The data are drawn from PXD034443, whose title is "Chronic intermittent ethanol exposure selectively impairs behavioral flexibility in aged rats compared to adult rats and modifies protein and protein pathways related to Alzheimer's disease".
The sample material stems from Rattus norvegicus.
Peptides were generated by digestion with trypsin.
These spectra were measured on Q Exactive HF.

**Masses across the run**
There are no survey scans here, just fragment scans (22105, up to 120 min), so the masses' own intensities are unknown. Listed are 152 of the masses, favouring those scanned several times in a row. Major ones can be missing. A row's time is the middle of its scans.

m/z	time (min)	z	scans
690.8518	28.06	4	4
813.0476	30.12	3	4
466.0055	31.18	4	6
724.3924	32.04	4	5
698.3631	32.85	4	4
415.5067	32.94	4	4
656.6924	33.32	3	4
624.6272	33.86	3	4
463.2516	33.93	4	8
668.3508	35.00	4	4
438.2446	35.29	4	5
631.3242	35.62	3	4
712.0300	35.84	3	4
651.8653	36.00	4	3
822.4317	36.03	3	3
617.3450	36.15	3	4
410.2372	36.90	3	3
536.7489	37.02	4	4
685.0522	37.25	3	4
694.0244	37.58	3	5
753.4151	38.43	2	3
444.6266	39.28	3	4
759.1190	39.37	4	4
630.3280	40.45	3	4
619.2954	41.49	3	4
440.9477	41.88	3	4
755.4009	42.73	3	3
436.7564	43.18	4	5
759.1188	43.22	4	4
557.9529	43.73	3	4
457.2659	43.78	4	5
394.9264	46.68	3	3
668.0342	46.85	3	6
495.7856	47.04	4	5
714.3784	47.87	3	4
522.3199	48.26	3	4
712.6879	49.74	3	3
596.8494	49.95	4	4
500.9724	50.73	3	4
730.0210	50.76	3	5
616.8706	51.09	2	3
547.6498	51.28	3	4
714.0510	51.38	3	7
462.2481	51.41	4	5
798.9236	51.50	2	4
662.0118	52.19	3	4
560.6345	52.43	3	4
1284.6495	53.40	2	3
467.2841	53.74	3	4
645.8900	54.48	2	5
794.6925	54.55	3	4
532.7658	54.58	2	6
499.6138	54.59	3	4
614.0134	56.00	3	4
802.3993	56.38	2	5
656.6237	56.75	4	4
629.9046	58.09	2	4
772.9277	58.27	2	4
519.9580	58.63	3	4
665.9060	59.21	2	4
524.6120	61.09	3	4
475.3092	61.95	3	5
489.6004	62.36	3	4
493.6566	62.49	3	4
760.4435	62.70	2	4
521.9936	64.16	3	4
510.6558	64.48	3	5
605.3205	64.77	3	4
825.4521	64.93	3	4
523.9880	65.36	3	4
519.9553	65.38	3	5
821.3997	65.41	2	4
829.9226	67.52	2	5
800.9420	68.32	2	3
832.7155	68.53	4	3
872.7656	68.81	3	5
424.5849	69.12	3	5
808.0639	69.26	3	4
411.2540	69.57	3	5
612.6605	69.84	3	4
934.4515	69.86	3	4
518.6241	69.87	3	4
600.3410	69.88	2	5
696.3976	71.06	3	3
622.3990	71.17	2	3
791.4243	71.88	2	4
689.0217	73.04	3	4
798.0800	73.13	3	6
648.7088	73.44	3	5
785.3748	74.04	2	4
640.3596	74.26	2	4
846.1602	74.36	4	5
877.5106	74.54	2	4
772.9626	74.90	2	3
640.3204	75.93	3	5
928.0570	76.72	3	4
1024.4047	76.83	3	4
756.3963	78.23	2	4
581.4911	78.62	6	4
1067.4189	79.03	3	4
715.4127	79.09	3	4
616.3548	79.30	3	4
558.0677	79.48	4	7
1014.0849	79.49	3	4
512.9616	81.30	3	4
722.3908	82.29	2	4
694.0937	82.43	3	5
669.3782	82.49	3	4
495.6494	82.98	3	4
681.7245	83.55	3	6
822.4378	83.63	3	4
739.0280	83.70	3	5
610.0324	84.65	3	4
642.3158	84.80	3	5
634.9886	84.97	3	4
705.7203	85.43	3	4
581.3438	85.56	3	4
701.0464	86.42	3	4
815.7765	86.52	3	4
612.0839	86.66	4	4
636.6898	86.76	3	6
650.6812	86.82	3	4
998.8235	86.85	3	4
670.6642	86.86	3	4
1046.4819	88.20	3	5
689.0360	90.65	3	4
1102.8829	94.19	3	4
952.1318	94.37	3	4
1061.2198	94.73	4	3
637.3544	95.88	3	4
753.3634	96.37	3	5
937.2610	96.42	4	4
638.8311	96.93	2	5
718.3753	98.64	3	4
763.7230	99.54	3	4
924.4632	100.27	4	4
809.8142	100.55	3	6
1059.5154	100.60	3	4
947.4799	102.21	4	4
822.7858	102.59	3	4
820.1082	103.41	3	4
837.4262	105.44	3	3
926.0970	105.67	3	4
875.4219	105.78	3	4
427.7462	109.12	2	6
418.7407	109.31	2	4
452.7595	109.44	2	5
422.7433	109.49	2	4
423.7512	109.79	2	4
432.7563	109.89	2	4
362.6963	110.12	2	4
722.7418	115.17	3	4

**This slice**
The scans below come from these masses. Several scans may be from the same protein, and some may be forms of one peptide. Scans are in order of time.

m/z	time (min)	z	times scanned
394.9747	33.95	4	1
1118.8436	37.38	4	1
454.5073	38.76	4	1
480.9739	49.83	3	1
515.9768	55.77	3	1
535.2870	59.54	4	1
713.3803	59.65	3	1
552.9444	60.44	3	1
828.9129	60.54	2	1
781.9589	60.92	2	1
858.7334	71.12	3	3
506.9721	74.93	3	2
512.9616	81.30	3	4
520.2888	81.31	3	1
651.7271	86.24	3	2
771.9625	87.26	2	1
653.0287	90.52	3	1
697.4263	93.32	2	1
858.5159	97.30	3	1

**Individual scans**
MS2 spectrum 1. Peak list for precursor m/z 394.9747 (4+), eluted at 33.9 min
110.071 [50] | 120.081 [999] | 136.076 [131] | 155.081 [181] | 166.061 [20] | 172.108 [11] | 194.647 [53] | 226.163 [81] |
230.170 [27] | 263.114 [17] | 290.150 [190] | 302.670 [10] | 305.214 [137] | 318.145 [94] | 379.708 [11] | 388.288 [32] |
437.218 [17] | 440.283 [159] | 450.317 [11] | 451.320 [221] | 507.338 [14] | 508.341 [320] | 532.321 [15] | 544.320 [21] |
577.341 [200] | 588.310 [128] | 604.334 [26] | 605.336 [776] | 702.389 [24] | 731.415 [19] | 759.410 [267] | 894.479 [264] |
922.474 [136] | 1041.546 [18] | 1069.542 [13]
Assignments:
y1 +K(tmtpro) 451.320
y1++ 226.163
y2 +G 508.341
b2 +(tmtpro)-YH 605.336
b3 +P 702.389
b4 +G 759.410
b5 +Y 922.474
b6 +F 1069.542
a1 440.283
a2 577.341
a4 731.415
a5 894.479
a6 1041.546
PG internal 155.081
PGY internal 318.145
imm H 110.071
imm F 120.081
imm Y 136.076
intact tag 305.214
Candidate: (tmtpro)-YHPGYFGK(tmtpro) (99%)
Source protein: Large ribosomal subunit protein uL15 (Rpl27a, P18445)

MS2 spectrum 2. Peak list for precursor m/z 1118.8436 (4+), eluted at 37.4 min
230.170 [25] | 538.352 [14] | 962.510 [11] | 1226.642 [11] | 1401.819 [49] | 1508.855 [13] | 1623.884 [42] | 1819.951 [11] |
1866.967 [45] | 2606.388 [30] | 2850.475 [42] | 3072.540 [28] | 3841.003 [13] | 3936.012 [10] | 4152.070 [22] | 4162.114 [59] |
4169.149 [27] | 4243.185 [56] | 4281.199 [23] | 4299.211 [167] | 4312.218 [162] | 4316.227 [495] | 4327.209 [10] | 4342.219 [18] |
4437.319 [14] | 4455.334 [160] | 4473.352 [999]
Assignments:
y18 2606.388
b8 1623.884
b10 +NE 1866.967
Candidate: (tmtpro)-YK(tmtpro)DFVQFSNEC(cam)AIIGVSSGMHTENK(tmtpro)EHK(tmtpro) (60%)
Source protein: Reduced expression 2 like 1 (ENSRNOG00000068796, A0A8I6AD75), if the peptide is right

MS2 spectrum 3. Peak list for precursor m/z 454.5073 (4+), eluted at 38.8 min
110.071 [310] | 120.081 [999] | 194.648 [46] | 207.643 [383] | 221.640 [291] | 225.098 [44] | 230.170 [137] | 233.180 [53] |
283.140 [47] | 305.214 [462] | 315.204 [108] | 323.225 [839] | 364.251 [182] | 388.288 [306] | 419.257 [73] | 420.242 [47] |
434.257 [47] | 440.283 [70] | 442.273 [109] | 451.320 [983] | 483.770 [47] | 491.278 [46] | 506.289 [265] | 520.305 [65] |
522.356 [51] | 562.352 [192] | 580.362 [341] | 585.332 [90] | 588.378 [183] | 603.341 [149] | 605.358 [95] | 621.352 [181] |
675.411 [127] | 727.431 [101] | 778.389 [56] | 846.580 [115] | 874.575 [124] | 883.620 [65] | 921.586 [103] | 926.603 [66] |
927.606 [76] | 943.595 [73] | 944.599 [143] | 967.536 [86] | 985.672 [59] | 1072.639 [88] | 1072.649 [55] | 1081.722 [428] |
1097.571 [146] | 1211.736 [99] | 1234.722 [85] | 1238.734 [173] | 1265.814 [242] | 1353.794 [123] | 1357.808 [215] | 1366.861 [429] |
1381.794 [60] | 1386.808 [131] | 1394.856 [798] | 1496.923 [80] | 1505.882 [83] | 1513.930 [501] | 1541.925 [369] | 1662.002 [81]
Assignments:
y1 +K(tmtpro) 451.320
y2 +H 588.378
y3 +S 675.411
y6++ +SGF 483.770
y7 +M 1097.571
b1 +(tmtpro)-N 419.257
b2 +S 506.289
b3 +V 605.358
imm H 110.071
imm F 120.081
intact tag 305.214
Candidate: (tmtpro)-NSVLMSGFSHK(tmtpro) (99%)
Source protein: AMP deaminase 2 (Ampd2, Q02356)

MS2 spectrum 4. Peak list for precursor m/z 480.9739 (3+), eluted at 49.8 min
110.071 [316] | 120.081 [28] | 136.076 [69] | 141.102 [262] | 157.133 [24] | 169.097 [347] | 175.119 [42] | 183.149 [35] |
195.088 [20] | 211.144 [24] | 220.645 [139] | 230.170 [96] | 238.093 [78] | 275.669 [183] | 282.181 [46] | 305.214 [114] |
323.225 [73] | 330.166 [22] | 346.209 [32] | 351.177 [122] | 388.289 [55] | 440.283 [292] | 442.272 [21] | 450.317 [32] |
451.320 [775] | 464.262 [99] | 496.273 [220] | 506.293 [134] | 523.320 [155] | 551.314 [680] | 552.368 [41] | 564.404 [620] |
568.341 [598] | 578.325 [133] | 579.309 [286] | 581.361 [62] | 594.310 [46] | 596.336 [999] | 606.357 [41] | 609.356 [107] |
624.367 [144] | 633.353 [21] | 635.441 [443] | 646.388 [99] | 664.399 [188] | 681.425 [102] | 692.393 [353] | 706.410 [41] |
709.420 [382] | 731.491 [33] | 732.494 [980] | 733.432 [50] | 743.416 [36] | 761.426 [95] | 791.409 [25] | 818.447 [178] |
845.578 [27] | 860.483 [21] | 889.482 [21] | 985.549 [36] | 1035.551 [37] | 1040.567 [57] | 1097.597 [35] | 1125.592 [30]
Assignments:
y1 +K(tmtpro) 451.320
y2 +I 564.404
y3 +A 635.441
y4 +P 732.494
y5 +L 845.578
b2 +(tmtpro)-QY 596.336
b3 +L 709.420
b2-H2O 578.325
b2-NH3 579.309
b3-NH3 692.393
b5-NH3 860.483
a2 568.341
a3 681.425
PA-CO internal 141.102
PA internal 169.097
LP-CO internal 183.149
LP internal 211.144
LPA internal 282.181
imm Y 136.076
intact tag 305.214
Candidate: (tmtpro)-QYLPAIK(tmtpro) (99%)
Source protein: Fibrinogen alpha chain (Fga, P06399)

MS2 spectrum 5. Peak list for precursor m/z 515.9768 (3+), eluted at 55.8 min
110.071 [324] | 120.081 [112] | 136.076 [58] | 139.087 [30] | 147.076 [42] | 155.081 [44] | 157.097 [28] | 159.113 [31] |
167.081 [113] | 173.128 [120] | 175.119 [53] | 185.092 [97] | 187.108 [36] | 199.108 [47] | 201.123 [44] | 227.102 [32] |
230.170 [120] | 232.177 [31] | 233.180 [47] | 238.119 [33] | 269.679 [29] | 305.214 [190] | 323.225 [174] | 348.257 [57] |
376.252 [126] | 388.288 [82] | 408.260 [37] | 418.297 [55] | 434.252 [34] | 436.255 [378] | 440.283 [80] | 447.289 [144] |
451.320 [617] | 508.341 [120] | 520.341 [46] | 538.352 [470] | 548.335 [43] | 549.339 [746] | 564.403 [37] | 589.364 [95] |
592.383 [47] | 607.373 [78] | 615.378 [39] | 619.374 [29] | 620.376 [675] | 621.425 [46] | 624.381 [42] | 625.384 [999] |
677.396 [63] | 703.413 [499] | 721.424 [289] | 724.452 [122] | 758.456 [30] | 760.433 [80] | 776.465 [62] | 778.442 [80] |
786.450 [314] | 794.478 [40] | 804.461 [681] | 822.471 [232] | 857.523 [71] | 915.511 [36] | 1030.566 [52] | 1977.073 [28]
Assignments:
y1 +K(tmtpro) 451.320
y2 +S 538.352
y2++ 269.679
y3 +S 625.384
y4 +V 724.452
b1 +(tmtpro)-M 436.255
b2 +L 549.339
b3 +A 620.376
b4 +T 721.424
b5 +T 822.471
y2-H2O 520.341
y3-H2O 607.373
b4-H2O 703.413
b5-H2O 804.461
a1 408.260
a3 592.383
a5 794.478
VS-CO internal 159.113
TV-CO internal 173.128
VS internal 187.108
TV internal 201.123
intact tag 305.214
Candidate: (tmtpro)-MLATTVSSK(tmtpro) (99%)
Source protein: RCG40012, isoform CRA_a (Pgm2l1, A6I6M0)

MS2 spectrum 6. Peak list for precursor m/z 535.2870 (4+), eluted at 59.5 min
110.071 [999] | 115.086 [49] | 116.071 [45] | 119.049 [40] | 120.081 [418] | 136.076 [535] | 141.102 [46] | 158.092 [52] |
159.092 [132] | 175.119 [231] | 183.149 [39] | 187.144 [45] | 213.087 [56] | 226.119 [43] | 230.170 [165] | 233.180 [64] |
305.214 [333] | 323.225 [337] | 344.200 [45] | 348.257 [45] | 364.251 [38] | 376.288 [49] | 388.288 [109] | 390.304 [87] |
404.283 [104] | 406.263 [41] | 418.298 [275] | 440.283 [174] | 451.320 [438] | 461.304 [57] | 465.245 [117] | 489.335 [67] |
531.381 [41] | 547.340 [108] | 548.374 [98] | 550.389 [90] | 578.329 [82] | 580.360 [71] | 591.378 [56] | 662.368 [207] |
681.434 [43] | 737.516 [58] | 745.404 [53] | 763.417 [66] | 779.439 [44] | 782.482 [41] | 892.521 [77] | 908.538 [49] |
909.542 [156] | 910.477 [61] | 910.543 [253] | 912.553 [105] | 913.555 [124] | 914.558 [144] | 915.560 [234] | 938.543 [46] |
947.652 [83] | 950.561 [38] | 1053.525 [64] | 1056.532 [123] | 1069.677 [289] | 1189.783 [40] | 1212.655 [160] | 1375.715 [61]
Assignments:
y1 +K(tmtpro) 451.320
y2 +E 580.360
y5 +RDV 950.561
y7 +FD 1212.655
y8 +Y 1375.715
b1 +(tmtpro)-L 418.298
b2 +E 547.340
b3 +D 662.368
b4 +T 763.417
b4-H2O 745.404
a1 390.304
imm F 120.081
imm Y 136.076
intact tag 305.214
Candidate: (tmtpro)-LEDTYFDRDVEK(tmtpro) (99%)
Source protein: Hydroxymethylglutaryl-CoA synthase, cytoplasmic (Hmgcs1, P17425)

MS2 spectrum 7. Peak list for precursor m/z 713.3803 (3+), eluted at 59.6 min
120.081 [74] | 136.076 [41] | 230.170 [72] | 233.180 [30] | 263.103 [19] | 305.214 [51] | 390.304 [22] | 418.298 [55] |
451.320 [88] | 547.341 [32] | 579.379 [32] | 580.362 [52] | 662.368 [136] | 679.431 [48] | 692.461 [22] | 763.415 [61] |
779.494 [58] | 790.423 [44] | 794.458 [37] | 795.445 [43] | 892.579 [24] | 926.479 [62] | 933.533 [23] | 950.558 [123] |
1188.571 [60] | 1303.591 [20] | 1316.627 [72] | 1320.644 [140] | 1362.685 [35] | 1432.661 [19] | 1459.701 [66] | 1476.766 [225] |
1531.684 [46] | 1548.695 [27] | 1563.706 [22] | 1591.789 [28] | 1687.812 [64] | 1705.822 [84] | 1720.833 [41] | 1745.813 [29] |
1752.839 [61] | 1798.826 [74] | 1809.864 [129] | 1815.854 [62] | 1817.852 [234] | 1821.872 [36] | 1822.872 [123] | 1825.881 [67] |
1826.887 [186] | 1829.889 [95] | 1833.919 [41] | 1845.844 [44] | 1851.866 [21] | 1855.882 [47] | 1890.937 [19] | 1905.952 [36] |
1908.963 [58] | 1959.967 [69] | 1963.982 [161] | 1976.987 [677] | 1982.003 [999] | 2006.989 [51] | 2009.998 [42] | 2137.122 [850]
Same neutral mass as scan 6, in a different charge state and at about the same time. Recurring here: scan 6's b1, b2, b3, b4, y1, y2 and y5.
Assignments:
y1 +K(tmtpro) 451.320
y2 +E 580.362
y3 +V 679.431
y4 +D 794.458
y5 +R 950.558
y9 1476.766
y10 +D 1591.789
y11 +E 1720.833
b1 +(tmtpro)-L 418.298
b2 +E 547.341
b3 +D 662.368
b4 +T 763.415
b5 +Y 926.479
b7 +FD 1188.571
b9 +RD 1459.701
b11 +VE 1687.812
y5-NH3 933.533
a1 390.304
imm F 120.081
imm Y 136.076
intact tag 305.214
Candidate: (tmtpro)-LEDTYFDRDVEK(tmtpro) (99%)
Source protein: Hydroxymethylglutaryl-CoA synthase, cytoplasmic (Hmgcs1, P17425)

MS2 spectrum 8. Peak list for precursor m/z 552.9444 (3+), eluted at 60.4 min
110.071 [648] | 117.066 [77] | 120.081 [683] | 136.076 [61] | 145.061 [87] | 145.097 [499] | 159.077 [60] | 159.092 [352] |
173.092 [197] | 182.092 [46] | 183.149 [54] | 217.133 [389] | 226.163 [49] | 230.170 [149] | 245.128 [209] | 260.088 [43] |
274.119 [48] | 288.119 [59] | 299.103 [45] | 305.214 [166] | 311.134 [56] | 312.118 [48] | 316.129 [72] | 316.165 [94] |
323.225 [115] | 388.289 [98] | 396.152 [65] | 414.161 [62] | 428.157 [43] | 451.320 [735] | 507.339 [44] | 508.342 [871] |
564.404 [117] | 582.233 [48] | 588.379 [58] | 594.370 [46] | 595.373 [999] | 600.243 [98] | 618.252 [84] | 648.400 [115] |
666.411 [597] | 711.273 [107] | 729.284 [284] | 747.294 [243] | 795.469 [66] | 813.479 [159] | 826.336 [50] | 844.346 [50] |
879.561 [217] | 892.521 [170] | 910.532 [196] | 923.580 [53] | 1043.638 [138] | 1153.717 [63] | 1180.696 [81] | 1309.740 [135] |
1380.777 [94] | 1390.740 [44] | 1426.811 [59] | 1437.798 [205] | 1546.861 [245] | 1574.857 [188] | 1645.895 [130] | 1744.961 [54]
Assignments:
y1 +K(tmtpro) 451.320
y1++ 226.163
y2 +G 508.342
y3 +S 595.373
y4 +A 666.411
y5 +F 813.479
y6 +P 910.532
b2 +TA 173.092
b3 +D 288.119
b6 +GSW 618.252
b7 +E 747.294
b8 +P 844.346
y4-H2O 648.400
y5-H2O 795.469
y6-H2O 892.521
b5-H2O 414.161
b6-H2O 600.243
b7-H2O 729.284
b8-H2O 826.336
a2 145.097
GS-CO internal 117.066
GS internal 145.061
AS internal 159.077
PF-CO internal 217.133
PF internal 245.128
DGS internal 260.088
SW internal 274.119
WE internal 316.129
PFA internal 316.165
imm F 120.081
imm W 159.092
intact tag 305.214
Candidate: TADGSWEPFASGK(tmtpro) (99%)
Source protein: Transthyretin (Ttr, P02767)

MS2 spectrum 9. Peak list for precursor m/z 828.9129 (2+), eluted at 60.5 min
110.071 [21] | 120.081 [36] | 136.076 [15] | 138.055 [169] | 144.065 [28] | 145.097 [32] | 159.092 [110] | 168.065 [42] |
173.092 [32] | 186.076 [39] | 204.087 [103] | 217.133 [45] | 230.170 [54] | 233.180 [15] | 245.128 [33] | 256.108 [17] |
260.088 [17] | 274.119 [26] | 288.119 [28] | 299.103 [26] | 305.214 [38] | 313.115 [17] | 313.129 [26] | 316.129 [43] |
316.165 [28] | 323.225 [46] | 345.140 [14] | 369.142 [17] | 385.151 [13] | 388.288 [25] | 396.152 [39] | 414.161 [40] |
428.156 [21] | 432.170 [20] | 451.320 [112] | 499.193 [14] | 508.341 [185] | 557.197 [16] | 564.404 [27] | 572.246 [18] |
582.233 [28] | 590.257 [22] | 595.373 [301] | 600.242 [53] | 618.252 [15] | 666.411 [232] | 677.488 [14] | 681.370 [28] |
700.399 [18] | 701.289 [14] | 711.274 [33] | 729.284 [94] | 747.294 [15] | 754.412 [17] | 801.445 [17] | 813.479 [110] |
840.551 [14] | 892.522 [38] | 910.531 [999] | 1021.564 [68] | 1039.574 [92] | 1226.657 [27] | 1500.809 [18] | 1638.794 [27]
Same neutral mass as scan 8, in a different charge state and at about the same time. Recurring here: that scan's b6, b7, y1, y2, y3, y4, y5 and y6.
Assignments:
y1 +K(tmtpro) 451.320
y2 +G 508.341
y3 +S 595.373
y4 +A 666.411
y5 +F 813.479
y6 +P 910.531
y7 +E 1039.574
b2 +TA 173.092
b3 +D 288.119
b4 +G 345.140
b5 +S 432.170
b6 +W 618.252
b7 +E 747.294
y6-H2O 892.522
y7-H2O 1021.564
b5-H2O 414.161
b6-H2O 600.242
b7-H2O 729.284
a2 145.097
a6 590.257
PF-CO internal 217.133
PF internal 245.128
SW-H2O internal 256.108
DGS internal 260.088
SW internal 274.119
WE internal 316.129
PFA internal 316.165
imm F 120.081
imm W 159.092
intact tag 305.214
Candidate: TADGSWEPFASGK(tmtpro) (99%)
Source protein: Transthyretin (Ttr, P02767)

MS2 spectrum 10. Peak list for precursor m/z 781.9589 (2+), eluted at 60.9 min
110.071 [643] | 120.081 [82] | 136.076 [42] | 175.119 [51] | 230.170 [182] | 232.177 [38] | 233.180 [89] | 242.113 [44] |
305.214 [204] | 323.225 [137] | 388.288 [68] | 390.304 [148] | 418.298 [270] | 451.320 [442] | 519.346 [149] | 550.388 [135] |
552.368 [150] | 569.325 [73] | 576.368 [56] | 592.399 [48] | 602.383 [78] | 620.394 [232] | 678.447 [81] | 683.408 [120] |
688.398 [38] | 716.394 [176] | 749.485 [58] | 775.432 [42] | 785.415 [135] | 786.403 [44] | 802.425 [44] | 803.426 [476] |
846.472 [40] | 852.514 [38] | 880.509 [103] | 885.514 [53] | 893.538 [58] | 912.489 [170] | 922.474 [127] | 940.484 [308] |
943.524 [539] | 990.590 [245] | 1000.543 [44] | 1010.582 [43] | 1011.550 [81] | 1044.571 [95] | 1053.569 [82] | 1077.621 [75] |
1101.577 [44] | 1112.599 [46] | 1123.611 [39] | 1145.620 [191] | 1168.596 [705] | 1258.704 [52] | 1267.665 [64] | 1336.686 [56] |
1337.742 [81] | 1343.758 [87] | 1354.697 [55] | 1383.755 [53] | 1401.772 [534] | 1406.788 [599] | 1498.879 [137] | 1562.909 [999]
Assignments:
y1 +K(tmtpro) 451.320
y2 +T 552.368
y3 +M 683.408
y4 +Y 846.472
y5 +P 943.524
y6 +T 1044.571
y7 +T 1145.620
b1 +(tmtpro)-I 418.298
b2 +T 519.346
b3 +T 620.394
b5 +PY 880.509
b6 +M 1011.550
b7 +T 1112.599
b3-H2O 602.383
a1 390.304
a3 592.399
a5 852.514
prec 1562.909
imm Y 136.076
intact tag 305.214
Candidate: (tmtpro)-ITTPYMTK(tmtpro) (99%)
Source protein: DNA-directed RNA polymerases I, II, and III subunit RPABC2 (Polr2f, O88828)

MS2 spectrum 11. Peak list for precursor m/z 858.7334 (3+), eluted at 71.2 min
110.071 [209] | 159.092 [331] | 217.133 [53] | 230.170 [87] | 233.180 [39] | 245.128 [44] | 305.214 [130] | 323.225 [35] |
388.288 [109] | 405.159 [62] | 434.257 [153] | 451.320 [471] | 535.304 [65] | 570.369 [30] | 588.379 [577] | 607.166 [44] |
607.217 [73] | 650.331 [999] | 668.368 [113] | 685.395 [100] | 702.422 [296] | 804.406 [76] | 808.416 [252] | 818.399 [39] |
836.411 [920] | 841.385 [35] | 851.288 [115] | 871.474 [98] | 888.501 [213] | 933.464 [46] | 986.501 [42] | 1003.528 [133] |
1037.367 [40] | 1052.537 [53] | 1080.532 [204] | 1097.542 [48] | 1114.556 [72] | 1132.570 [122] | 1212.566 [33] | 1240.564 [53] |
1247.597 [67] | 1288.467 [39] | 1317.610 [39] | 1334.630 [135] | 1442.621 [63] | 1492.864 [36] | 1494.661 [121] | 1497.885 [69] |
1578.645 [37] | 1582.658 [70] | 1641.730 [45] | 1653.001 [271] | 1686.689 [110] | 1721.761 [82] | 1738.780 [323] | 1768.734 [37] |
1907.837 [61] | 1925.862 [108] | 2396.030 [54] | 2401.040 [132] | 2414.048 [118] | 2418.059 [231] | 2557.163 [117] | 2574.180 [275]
Assignments:
y1 +K(tmtpro) 451.320
y2 +H 588.379
y3 +N 702.422
y4 +W 888.501
y5 +D 1003.528
y6 +E 1132.570
y7 +D 1247.597
y8 +S 1334.630
y9 +C(cam) 1494.661
y10 +F 1641.730
y11 +P 1738.780
b1 +(tmtpro)-E 434.257
b2 +T 535.304
b3 +D 650.331
b4 +W 836.411
b5 +P 933.464
b6 +F 1080.532
b7 +C(cam) 1240.564
b9 +SD 1442.621
b11 +ED 1686.689
y2-H2O 570.369
y3-NH3 685.395
y4-NH3 871.474
y5-NH3 986.501
y6-H2O 1114.556
y8-NH3 1317.610
y11-NH3 1721.761
y12-NH3 1907.837
b4-H2O 818.399
a4 808.416
a6 1052.537
a7 1212.566
prec 2574.180
PF-CO internal 217.133
PF internal 245.128
PFC(cam) internal 405.159
PFC(cam)SD internal 607.217
imm H 110.071
imm W 159.092
intact tag 305.214
Candidate: (tmtpro)-ETDWPFC(cam)SDEDWNHK(tmtpro) (99%)
Source protein: Fibrinogen alpha chain (Fga, P06399)

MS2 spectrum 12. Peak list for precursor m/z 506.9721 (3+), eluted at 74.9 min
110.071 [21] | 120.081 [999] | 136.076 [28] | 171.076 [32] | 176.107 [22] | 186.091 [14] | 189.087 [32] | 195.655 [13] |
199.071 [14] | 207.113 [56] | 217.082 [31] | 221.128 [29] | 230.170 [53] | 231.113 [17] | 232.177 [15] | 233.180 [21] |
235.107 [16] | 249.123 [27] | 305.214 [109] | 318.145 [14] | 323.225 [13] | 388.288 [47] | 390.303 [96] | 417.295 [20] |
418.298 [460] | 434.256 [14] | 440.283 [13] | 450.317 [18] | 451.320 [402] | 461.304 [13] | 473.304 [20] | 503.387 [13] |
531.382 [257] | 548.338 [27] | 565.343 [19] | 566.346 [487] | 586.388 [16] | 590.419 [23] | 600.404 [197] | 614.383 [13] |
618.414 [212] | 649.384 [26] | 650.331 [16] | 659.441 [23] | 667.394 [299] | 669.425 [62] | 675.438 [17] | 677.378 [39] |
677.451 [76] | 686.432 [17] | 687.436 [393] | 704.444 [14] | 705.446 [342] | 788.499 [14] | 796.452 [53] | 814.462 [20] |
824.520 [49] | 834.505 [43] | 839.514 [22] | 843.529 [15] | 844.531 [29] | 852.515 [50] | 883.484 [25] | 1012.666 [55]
Assignments:
y1 +K(tmtpro) 451.320
y2 +D 566.346
y3 +T 667.394
y4 +F 814.462
b1 +(tmtpro)-I 418.298
b2 +L 531.382
b3 +S 618.414
b4 +S 705.446
b5 +F 852.515
y2-H2O 548.338
y3-H2O 649.384
y4-H2O 796.452
y5-H2O 883.484
b3-H2O 600.404
b4-H2O 687.436
b5-H2O 834.505
a1 390.303
a2 503.387
a3 590.419
a4 677.451
a5 824.520
TD-CO internal 189.087
TD-H2O internal 199.071
SF-CO internal 207.113
TD internal 217.082
FT-CO internal 221.128
FT-H2O internal 231.113
SF internal 235.107
FT internal 249.123
imm F 120.081
intact tag 305.214
Candidate: (tmtpro)-ILSSFTDK(tmtpro) (99%)
Source protein: P-type phospholipid transporter (Abcb1a, A0A9K3Y745)

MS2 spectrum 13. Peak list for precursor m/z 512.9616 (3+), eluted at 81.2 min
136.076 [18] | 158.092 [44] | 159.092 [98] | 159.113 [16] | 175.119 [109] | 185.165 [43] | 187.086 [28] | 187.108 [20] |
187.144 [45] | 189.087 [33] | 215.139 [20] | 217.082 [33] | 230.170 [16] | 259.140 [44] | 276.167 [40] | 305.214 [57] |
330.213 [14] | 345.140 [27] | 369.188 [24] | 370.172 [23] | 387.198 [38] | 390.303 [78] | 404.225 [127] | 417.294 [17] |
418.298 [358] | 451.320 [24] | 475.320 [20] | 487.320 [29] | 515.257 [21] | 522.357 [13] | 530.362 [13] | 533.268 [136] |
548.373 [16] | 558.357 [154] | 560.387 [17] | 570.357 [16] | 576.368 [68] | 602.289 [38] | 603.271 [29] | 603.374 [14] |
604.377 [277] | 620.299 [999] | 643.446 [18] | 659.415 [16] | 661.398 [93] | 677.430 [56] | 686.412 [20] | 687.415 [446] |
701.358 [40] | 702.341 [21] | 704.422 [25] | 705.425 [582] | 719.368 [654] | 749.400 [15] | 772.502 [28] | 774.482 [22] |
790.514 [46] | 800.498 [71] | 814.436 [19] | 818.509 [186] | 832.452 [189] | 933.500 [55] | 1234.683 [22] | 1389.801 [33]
Assignments:
y1 +R 175.119
y2 +T 276.167
y3 +Q 404.225
y4 +E 533.268
y5 +S 620.299
y6 +V 719.368
y7 +L 832.452
y8 +T 933.500
b1 +(tmtpro)-L 418.298
b2 +W 604.377
b3 +T 705.425
b4 +L 818.509
y1-NH3 158.092
y2-NH3 259.140
y3-NH3 387.198
y4-H2O 515.257
y5-H2O 602.289
y5-NH3 603.271
y6-H2O 701.358
y6-NH3 702.341
y7-H2O 814.436
b3-H2O 687.415
b4-H2O 800.498
a1 390.303
a3 677.430
a4 790.514
VS-CO internal 159.113
VS internal 187.108
TL-CO internal 187.144
SE-CO internal 189.087
TL internal 215.139
SE internal 217.082
SEQ internal 345.140
imm W 159.092
intact tag 305.214
Candidate: (tmtpro)-LWTLVSEQTR (99%)
Source protein: Large ribosomal subunit protein uL15 (Rpl27a, P18445)

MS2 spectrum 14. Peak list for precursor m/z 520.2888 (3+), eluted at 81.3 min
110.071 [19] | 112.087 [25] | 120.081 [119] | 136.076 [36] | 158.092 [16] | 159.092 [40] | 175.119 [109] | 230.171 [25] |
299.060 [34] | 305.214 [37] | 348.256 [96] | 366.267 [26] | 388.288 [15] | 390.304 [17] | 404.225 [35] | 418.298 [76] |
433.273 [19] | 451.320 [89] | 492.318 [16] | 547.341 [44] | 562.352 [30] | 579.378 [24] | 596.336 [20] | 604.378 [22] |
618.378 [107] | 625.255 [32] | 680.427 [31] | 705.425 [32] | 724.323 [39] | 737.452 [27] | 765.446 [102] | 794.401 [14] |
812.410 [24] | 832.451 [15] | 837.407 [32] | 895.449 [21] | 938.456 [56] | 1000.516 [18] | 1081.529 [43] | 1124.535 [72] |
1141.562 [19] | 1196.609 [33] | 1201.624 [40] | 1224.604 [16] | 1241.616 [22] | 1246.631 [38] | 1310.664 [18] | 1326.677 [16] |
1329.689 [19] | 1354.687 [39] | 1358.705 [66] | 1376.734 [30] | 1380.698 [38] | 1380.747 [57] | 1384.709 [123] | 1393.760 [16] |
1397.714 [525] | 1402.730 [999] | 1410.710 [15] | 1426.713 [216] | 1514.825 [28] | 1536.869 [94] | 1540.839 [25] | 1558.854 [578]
Assignments:
y1 +R 175.119
y3 +QT 404.225
y9 1141.562
b1 +(tmtpro)-L 418.298
b2 +W 604.378
b3 +T 705.425
y1-NH3 158.092
y5-NH3 625.255
y6-NH3 724.323
y7-NH3 837.407
y8-NH3 938.456
y9-NH3 1124.535
a1 390.304
prec 1558.854
imm R-NH3 112.087
imm W 159.092
intact tag 305.214
Candidate: (tmtpro)-LWTLVSEQTR plus a sodium ion in place of a proton (+21.982 Da), site not determined (40%)
Source protein: Large ribosomal subunit protein uL15 (Rpl27a, P18445), if the peptide is right

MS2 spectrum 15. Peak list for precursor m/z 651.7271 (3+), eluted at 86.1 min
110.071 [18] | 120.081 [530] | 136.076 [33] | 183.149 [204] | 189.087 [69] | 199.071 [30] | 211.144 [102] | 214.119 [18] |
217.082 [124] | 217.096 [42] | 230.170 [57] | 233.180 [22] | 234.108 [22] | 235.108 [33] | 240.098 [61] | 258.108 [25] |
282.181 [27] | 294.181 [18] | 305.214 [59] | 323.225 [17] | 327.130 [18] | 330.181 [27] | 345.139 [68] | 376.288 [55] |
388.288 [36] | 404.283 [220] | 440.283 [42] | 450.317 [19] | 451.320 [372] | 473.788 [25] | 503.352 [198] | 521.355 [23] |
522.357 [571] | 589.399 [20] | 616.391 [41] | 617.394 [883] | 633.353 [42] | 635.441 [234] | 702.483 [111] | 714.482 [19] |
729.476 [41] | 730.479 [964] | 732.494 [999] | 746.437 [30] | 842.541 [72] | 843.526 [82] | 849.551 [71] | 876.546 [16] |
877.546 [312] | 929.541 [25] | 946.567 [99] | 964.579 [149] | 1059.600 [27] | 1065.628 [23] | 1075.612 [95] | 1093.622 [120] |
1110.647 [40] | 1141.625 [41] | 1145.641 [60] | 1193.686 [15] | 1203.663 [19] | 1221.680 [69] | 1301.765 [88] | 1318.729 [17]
Assignments:
y1 +K(tmtpro) 451.320
y2 +A 522.357
y3 +L 635.441
y4 +P 732.494
b1 +(tmtpro)-V 404.283
b2 +V 503.352
b3 +N 617.394
b4 +L 730.479
b5 +F 877.546
b6 +S 964.579
b7 +E 1093.622
b8 +Q 1221.680
b9 +P 1318.729
y4-H2O 714.482
y5-NH3 843.526
y7-NH3 1059.600
b6-H2O 946.567
b7-H2O 1075.612
b8-H2O 1203.663
a1 376.288
a3 589.399
a4 702.483
a5 849.551
a7 1065.628
a8 1193.686
PL-CO internal 183.149
SE-CO internal 189.087
SE-H2O internal 199.071
PL internal 211.144
VN internal 214.119
SE internal 217.082
FS-H2O internal 217.096
FS internal 235.108
EQ-H2O internal 240.098
EQ internal 258.108
PLA internal 282.181
SEQ-H2O internal 327.130
SEQ internal 345.139
imm F 120.081
intact tag 305.214
Candidate: (tmtpro)-VVNLFSEQPLAK(tmtpro) (99%)
Source protein: Small ribosomal subunit protein mS33 (Mrps33, Q0ZFS4)

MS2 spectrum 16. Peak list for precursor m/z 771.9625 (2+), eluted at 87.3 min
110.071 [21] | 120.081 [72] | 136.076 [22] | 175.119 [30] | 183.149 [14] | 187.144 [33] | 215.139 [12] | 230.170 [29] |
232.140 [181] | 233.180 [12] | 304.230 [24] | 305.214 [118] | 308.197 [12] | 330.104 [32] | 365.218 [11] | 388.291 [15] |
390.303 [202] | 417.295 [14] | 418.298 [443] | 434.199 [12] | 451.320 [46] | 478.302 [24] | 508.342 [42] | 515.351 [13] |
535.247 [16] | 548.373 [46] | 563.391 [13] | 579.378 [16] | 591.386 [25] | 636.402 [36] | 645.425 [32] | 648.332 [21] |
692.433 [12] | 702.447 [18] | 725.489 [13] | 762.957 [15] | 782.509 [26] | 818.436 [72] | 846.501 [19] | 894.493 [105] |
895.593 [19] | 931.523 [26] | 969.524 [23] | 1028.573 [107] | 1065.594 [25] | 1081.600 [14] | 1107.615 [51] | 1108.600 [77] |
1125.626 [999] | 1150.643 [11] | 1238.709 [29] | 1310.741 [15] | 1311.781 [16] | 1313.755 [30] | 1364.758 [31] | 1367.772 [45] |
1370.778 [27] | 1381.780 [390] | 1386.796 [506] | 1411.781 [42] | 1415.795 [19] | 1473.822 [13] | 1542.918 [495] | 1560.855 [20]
Assignments:
y1 +R 175.119
y2 +G 232.140
y4 +SD 434.199
y5 +T 535.247
y6 +L 648.332
y8 +GL 818.436
y9 +I 931.523
y10 +P 1028.573
y11 +P 1125.626
b1 +(tmtpro)-L 418.298
b2 +P 515.351
b4 +PI 725.489
b5 +G 782.509
b6 +L 895.593
b10 1311.781
y11-H2O 1107.615
y11-NH3 1108.600
a1 390.303
prec-H2O++ 762.957
prec 1542.918
LT-CO internal 187.144
LT internal 215.139
PPI internal 308.197
PPIG internal 365.218
PPIGL internal 478.302
PPIGLL internal 591.386
intact tag 305.214
Candidate: (tmtpro)-LPPIGLLTSDGR (99%)
Source protein: Choline O-acetyltransferase (Chat, P32738)

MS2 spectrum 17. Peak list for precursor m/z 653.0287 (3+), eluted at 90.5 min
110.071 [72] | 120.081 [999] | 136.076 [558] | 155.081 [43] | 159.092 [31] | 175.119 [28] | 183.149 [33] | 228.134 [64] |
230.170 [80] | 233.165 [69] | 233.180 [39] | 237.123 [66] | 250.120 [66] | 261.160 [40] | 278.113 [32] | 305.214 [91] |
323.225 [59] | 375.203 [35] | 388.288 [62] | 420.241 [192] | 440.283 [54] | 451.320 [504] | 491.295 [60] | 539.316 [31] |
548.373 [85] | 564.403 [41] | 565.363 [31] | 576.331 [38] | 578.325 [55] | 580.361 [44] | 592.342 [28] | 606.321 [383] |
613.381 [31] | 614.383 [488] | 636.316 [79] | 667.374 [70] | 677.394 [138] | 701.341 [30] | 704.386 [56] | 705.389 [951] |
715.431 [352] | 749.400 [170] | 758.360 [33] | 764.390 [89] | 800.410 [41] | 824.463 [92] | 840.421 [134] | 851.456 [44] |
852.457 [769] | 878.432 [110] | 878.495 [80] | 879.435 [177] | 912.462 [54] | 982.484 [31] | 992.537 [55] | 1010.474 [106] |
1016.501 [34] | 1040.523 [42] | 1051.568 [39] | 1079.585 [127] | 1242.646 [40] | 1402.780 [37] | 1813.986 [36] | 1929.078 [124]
Assignments:
y1 +K(tmtpro) 451.320
y2 +Y 614.383
y3 +T 715.431
y4 +Y 878.495
y5 +N 992.537
b1 +(tmtpro)-D 420.241
b2 +W 606.321
b3 +V 705.389
b4 +F 852.457
b6 +IN 1079.585
b7 +Y 1242.646
y8-H2O++ 667.374
a2 578.325
a3 677.394
a4 824.463
IN internal 228.134
FI-CO internal 233.165
NY-CO internal 250.120
FI internal 261.160
NY internal 278.113
FIN internal 375.203
imm F 120.081
imm Y 136.076
imm W 159.092
intact tag 305.214
Candidate: (tmtpro)-DWVFINYTYK(tmtpro) (50%); alternatively (tmtpro)-DWVFLNYTYK(tmtpro) (50%)
These differ only by I and L, which have the same mass.
Source protein: non-specific serine/threonine protein kinase (Stk38, A0A8I6GKQ3)

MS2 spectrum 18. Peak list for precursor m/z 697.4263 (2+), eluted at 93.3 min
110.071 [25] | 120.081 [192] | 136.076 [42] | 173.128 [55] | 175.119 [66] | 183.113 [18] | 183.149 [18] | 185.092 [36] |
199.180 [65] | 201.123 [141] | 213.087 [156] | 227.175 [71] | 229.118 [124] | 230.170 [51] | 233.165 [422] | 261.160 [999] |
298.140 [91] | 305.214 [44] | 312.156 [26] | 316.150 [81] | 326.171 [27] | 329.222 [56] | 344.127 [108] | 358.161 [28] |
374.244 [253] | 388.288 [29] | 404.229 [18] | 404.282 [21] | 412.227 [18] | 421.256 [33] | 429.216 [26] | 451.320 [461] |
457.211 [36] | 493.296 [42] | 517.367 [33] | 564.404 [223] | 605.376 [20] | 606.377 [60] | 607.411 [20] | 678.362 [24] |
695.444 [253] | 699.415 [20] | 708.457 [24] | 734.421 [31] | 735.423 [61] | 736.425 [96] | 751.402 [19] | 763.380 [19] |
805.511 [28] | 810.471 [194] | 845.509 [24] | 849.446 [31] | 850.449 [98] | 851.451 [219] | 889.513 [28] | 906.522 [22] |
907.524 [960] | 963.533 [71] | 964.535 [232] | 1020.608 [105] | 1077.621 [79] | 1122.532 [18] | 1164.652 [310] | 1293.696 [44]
Assignments:
y1 +K(tmtpro) 451.320
y2 +L 564.404
y3 +M 695.444
y4 +D 810.471
y5 +P 907.524
y6 +L 1020.608
b2 +FL 261.160
b3 +I 374.244
y5-H2O 889.513
a2 233.165
PD-CO internal 185.092
LI-CO internal 199.180
PD internal 213.087
LI internal 227.175
LPD internal 326.171
PDM internal 344.127
LPDM internal 457.211
imm F 120.081
intact tag 305.214
Candidate: FLILPDMLK(tmtpro) (99%)
Source protein: Small nuclear ribonucleoprotein Sm D3 (Snrpd3, A0ABK0L1P4)

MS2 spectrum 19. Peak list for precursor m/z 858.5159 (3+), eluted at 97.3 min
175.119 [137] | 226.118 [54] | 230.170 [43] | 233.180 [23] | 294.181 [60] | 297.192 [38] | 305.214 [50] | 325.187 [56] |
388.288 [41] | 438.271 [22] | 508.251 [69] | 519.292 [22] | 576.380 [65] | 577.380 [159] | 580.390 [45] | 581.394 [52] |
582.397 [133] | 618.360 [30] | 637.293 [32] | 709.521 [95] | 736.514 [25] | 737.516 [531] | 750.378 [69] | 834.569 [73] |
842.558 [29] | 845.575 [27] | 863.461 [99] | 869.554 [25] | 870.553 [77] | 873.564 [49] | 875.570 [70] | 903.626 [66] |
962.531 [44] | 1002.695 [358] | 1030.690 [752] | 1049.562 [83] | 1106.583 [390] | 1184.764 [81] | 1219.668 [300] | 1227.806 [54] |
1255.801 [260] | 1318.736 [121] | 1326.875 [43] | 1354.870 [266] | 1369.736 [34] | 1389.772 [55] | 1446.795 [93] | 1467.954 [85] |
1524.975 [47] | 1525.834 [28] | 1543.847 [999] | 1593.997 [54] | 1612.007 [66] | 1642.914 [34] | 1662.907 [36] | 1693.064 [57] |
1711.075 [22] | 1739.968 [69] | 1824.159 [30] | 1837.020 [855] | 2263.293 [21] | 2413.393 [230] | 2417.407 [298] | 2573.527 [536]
Assignments:
y1 +R 175.119
y4 +FAD 508.251
y5 +E 637.293
y6 +L 750.378
y7 +I 863.461
y8 +V 962.531
y9 +S 1049.562
y10 +G 1106.583
y11 +I 1219.668
y12 +V 1318.736
y13 +A 1389.772
y14 +G 1446.795
y15 +P 1543.847
y16 +V 1642.914
y17 +P 1739.968
y18 +P 1837.020
b1 +(tmtpro)-K(tmtpro) 737.516
b2 +P 834.569
b4 +PV 1030.690
b6 +PG 1184.764
b7 +A 1255.801
b8 +V 1354.870
b9 +I 1467.954
b10 +G 1524.975
b11 +S 1612.007
b12 +V 1711.075
b13 +I 1824.159
y15-H2O 1525.834
b11-H2O 1593.997
b12-H2O 1693.064
a1 709.521
a3 903.626
a4 1002.695
a7 1227.806
a8 1326.875
prec 2573.527
PGA internal 226.118
PPV internal 294.181
VPGA internal 325.187
PGAVI internal 438.271
PPVPGA internal 519.292
intact tag 305.214
Candidate: (tmtpro)-K(tmtpro)PPVPGAVIGSVILEFADR (99%)
Source protein: Small membrane A-kinase anchor protein (C9h2orf88, A0ABK0LCK5)

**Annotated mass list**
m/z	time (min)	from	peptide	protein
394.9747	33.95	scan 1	(tmtpro)-YHPGYFGK(tmtpro)	Rpl27a
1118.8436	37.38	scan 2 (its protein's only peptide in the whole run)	(tmtpro)-YK(tmtpro)DFVQFSNEC(cam)AIIGVSSGMHTENK(tmtpro)EHK(tmtpro) (uncertain)	Reduced expression 2 like 1 (A0A8I6AD75), if the peptide is right (rests on one peptide)
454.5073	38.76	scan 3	(tmtpro)-NSVLMSGFSHK(tmtpro)	Ampd2
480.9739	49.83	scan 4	(tmtpro)-QYLPAIK(tmtpro)	Fga
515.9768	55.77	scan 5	(tmtpro)-MLATTVSSK(tmtpro)	Pgm2l1
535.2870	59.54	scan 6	(tmtpro)-LEDTYFDRDVEK(tmtpro)	Hmgcs1
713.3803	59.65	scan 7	(tmtpro)-LEDTYFDRDVEK(tmtpro)	Hmgcs1
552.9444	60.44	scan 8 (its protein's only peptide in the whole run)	TADGSWEPFASGK(tmtpro)	Ttr (rests on one peptide)
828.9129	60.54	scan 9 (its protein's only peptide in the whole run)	TADGSWEPFASGK(tmtpro)	Ttr (rests on one peptide)
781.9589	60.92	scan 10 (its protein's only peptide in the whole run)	(tmtpro)-ITTPYMTK(tmtpro)	Polr2f (rests on one peptide)
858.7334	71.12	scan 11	(tmtpro)-ETDWPFC(cam)SDEDWNHK(tmtpro)	Fga
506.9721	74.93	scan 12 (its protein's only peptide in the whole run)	(tmtpro)-ILSSFTDK(tmtpro)	Abcb1a (rests on one peptide)
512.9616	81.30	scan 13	(tmtpro)-LWTLVSEQTR	Rpl27a
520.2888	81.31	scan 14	(tmtpro)-LWTLVSEQTR with a sodium ion in place of a proton (+21.982 Da); the site is not settled (only a guess)	Rpl27a, if the peptide is right
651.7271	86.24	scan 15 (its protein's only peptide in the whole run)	(tmtpro)-VVNLFSEQPLAK(tmtpro)	Mrps33 (rests on one peptide)
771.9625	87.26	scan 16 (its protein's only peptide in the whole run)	(tmtpro)-LPPIGLLTSDGR	Chat (rests on one peptide)
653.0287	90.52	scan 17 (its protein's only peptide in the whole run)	(tmtpro)-DWVFINYTYK(tmtpro) (I or L uncertain)	Stk38 (rests on one peptide)
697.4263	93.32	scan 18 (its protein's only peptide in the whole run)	FLILPDMLK(tmtpro)	Snrpd3 (rests on one peptide)
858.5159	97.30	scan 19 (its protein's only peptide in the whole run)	(tmtpro)-K(tmtpro)PPVPGAVIGSVILEFADR	C9h2orf88 (rests on one peptide)

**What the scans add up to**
- Scans 1 and 13: 2 peptides of Large ribosomal subunit protein uL15 (Rpl27a, P18445). These scans cover residues 48-55 and 78-87 of its 148 residues. Scan 14 may belong here too.
- Scans 4 and 11: 2 peptides of Fibrinogen alpha chain (Fga, P06399). These scans cover residues 50-64 and 220-226 of its 782 residues.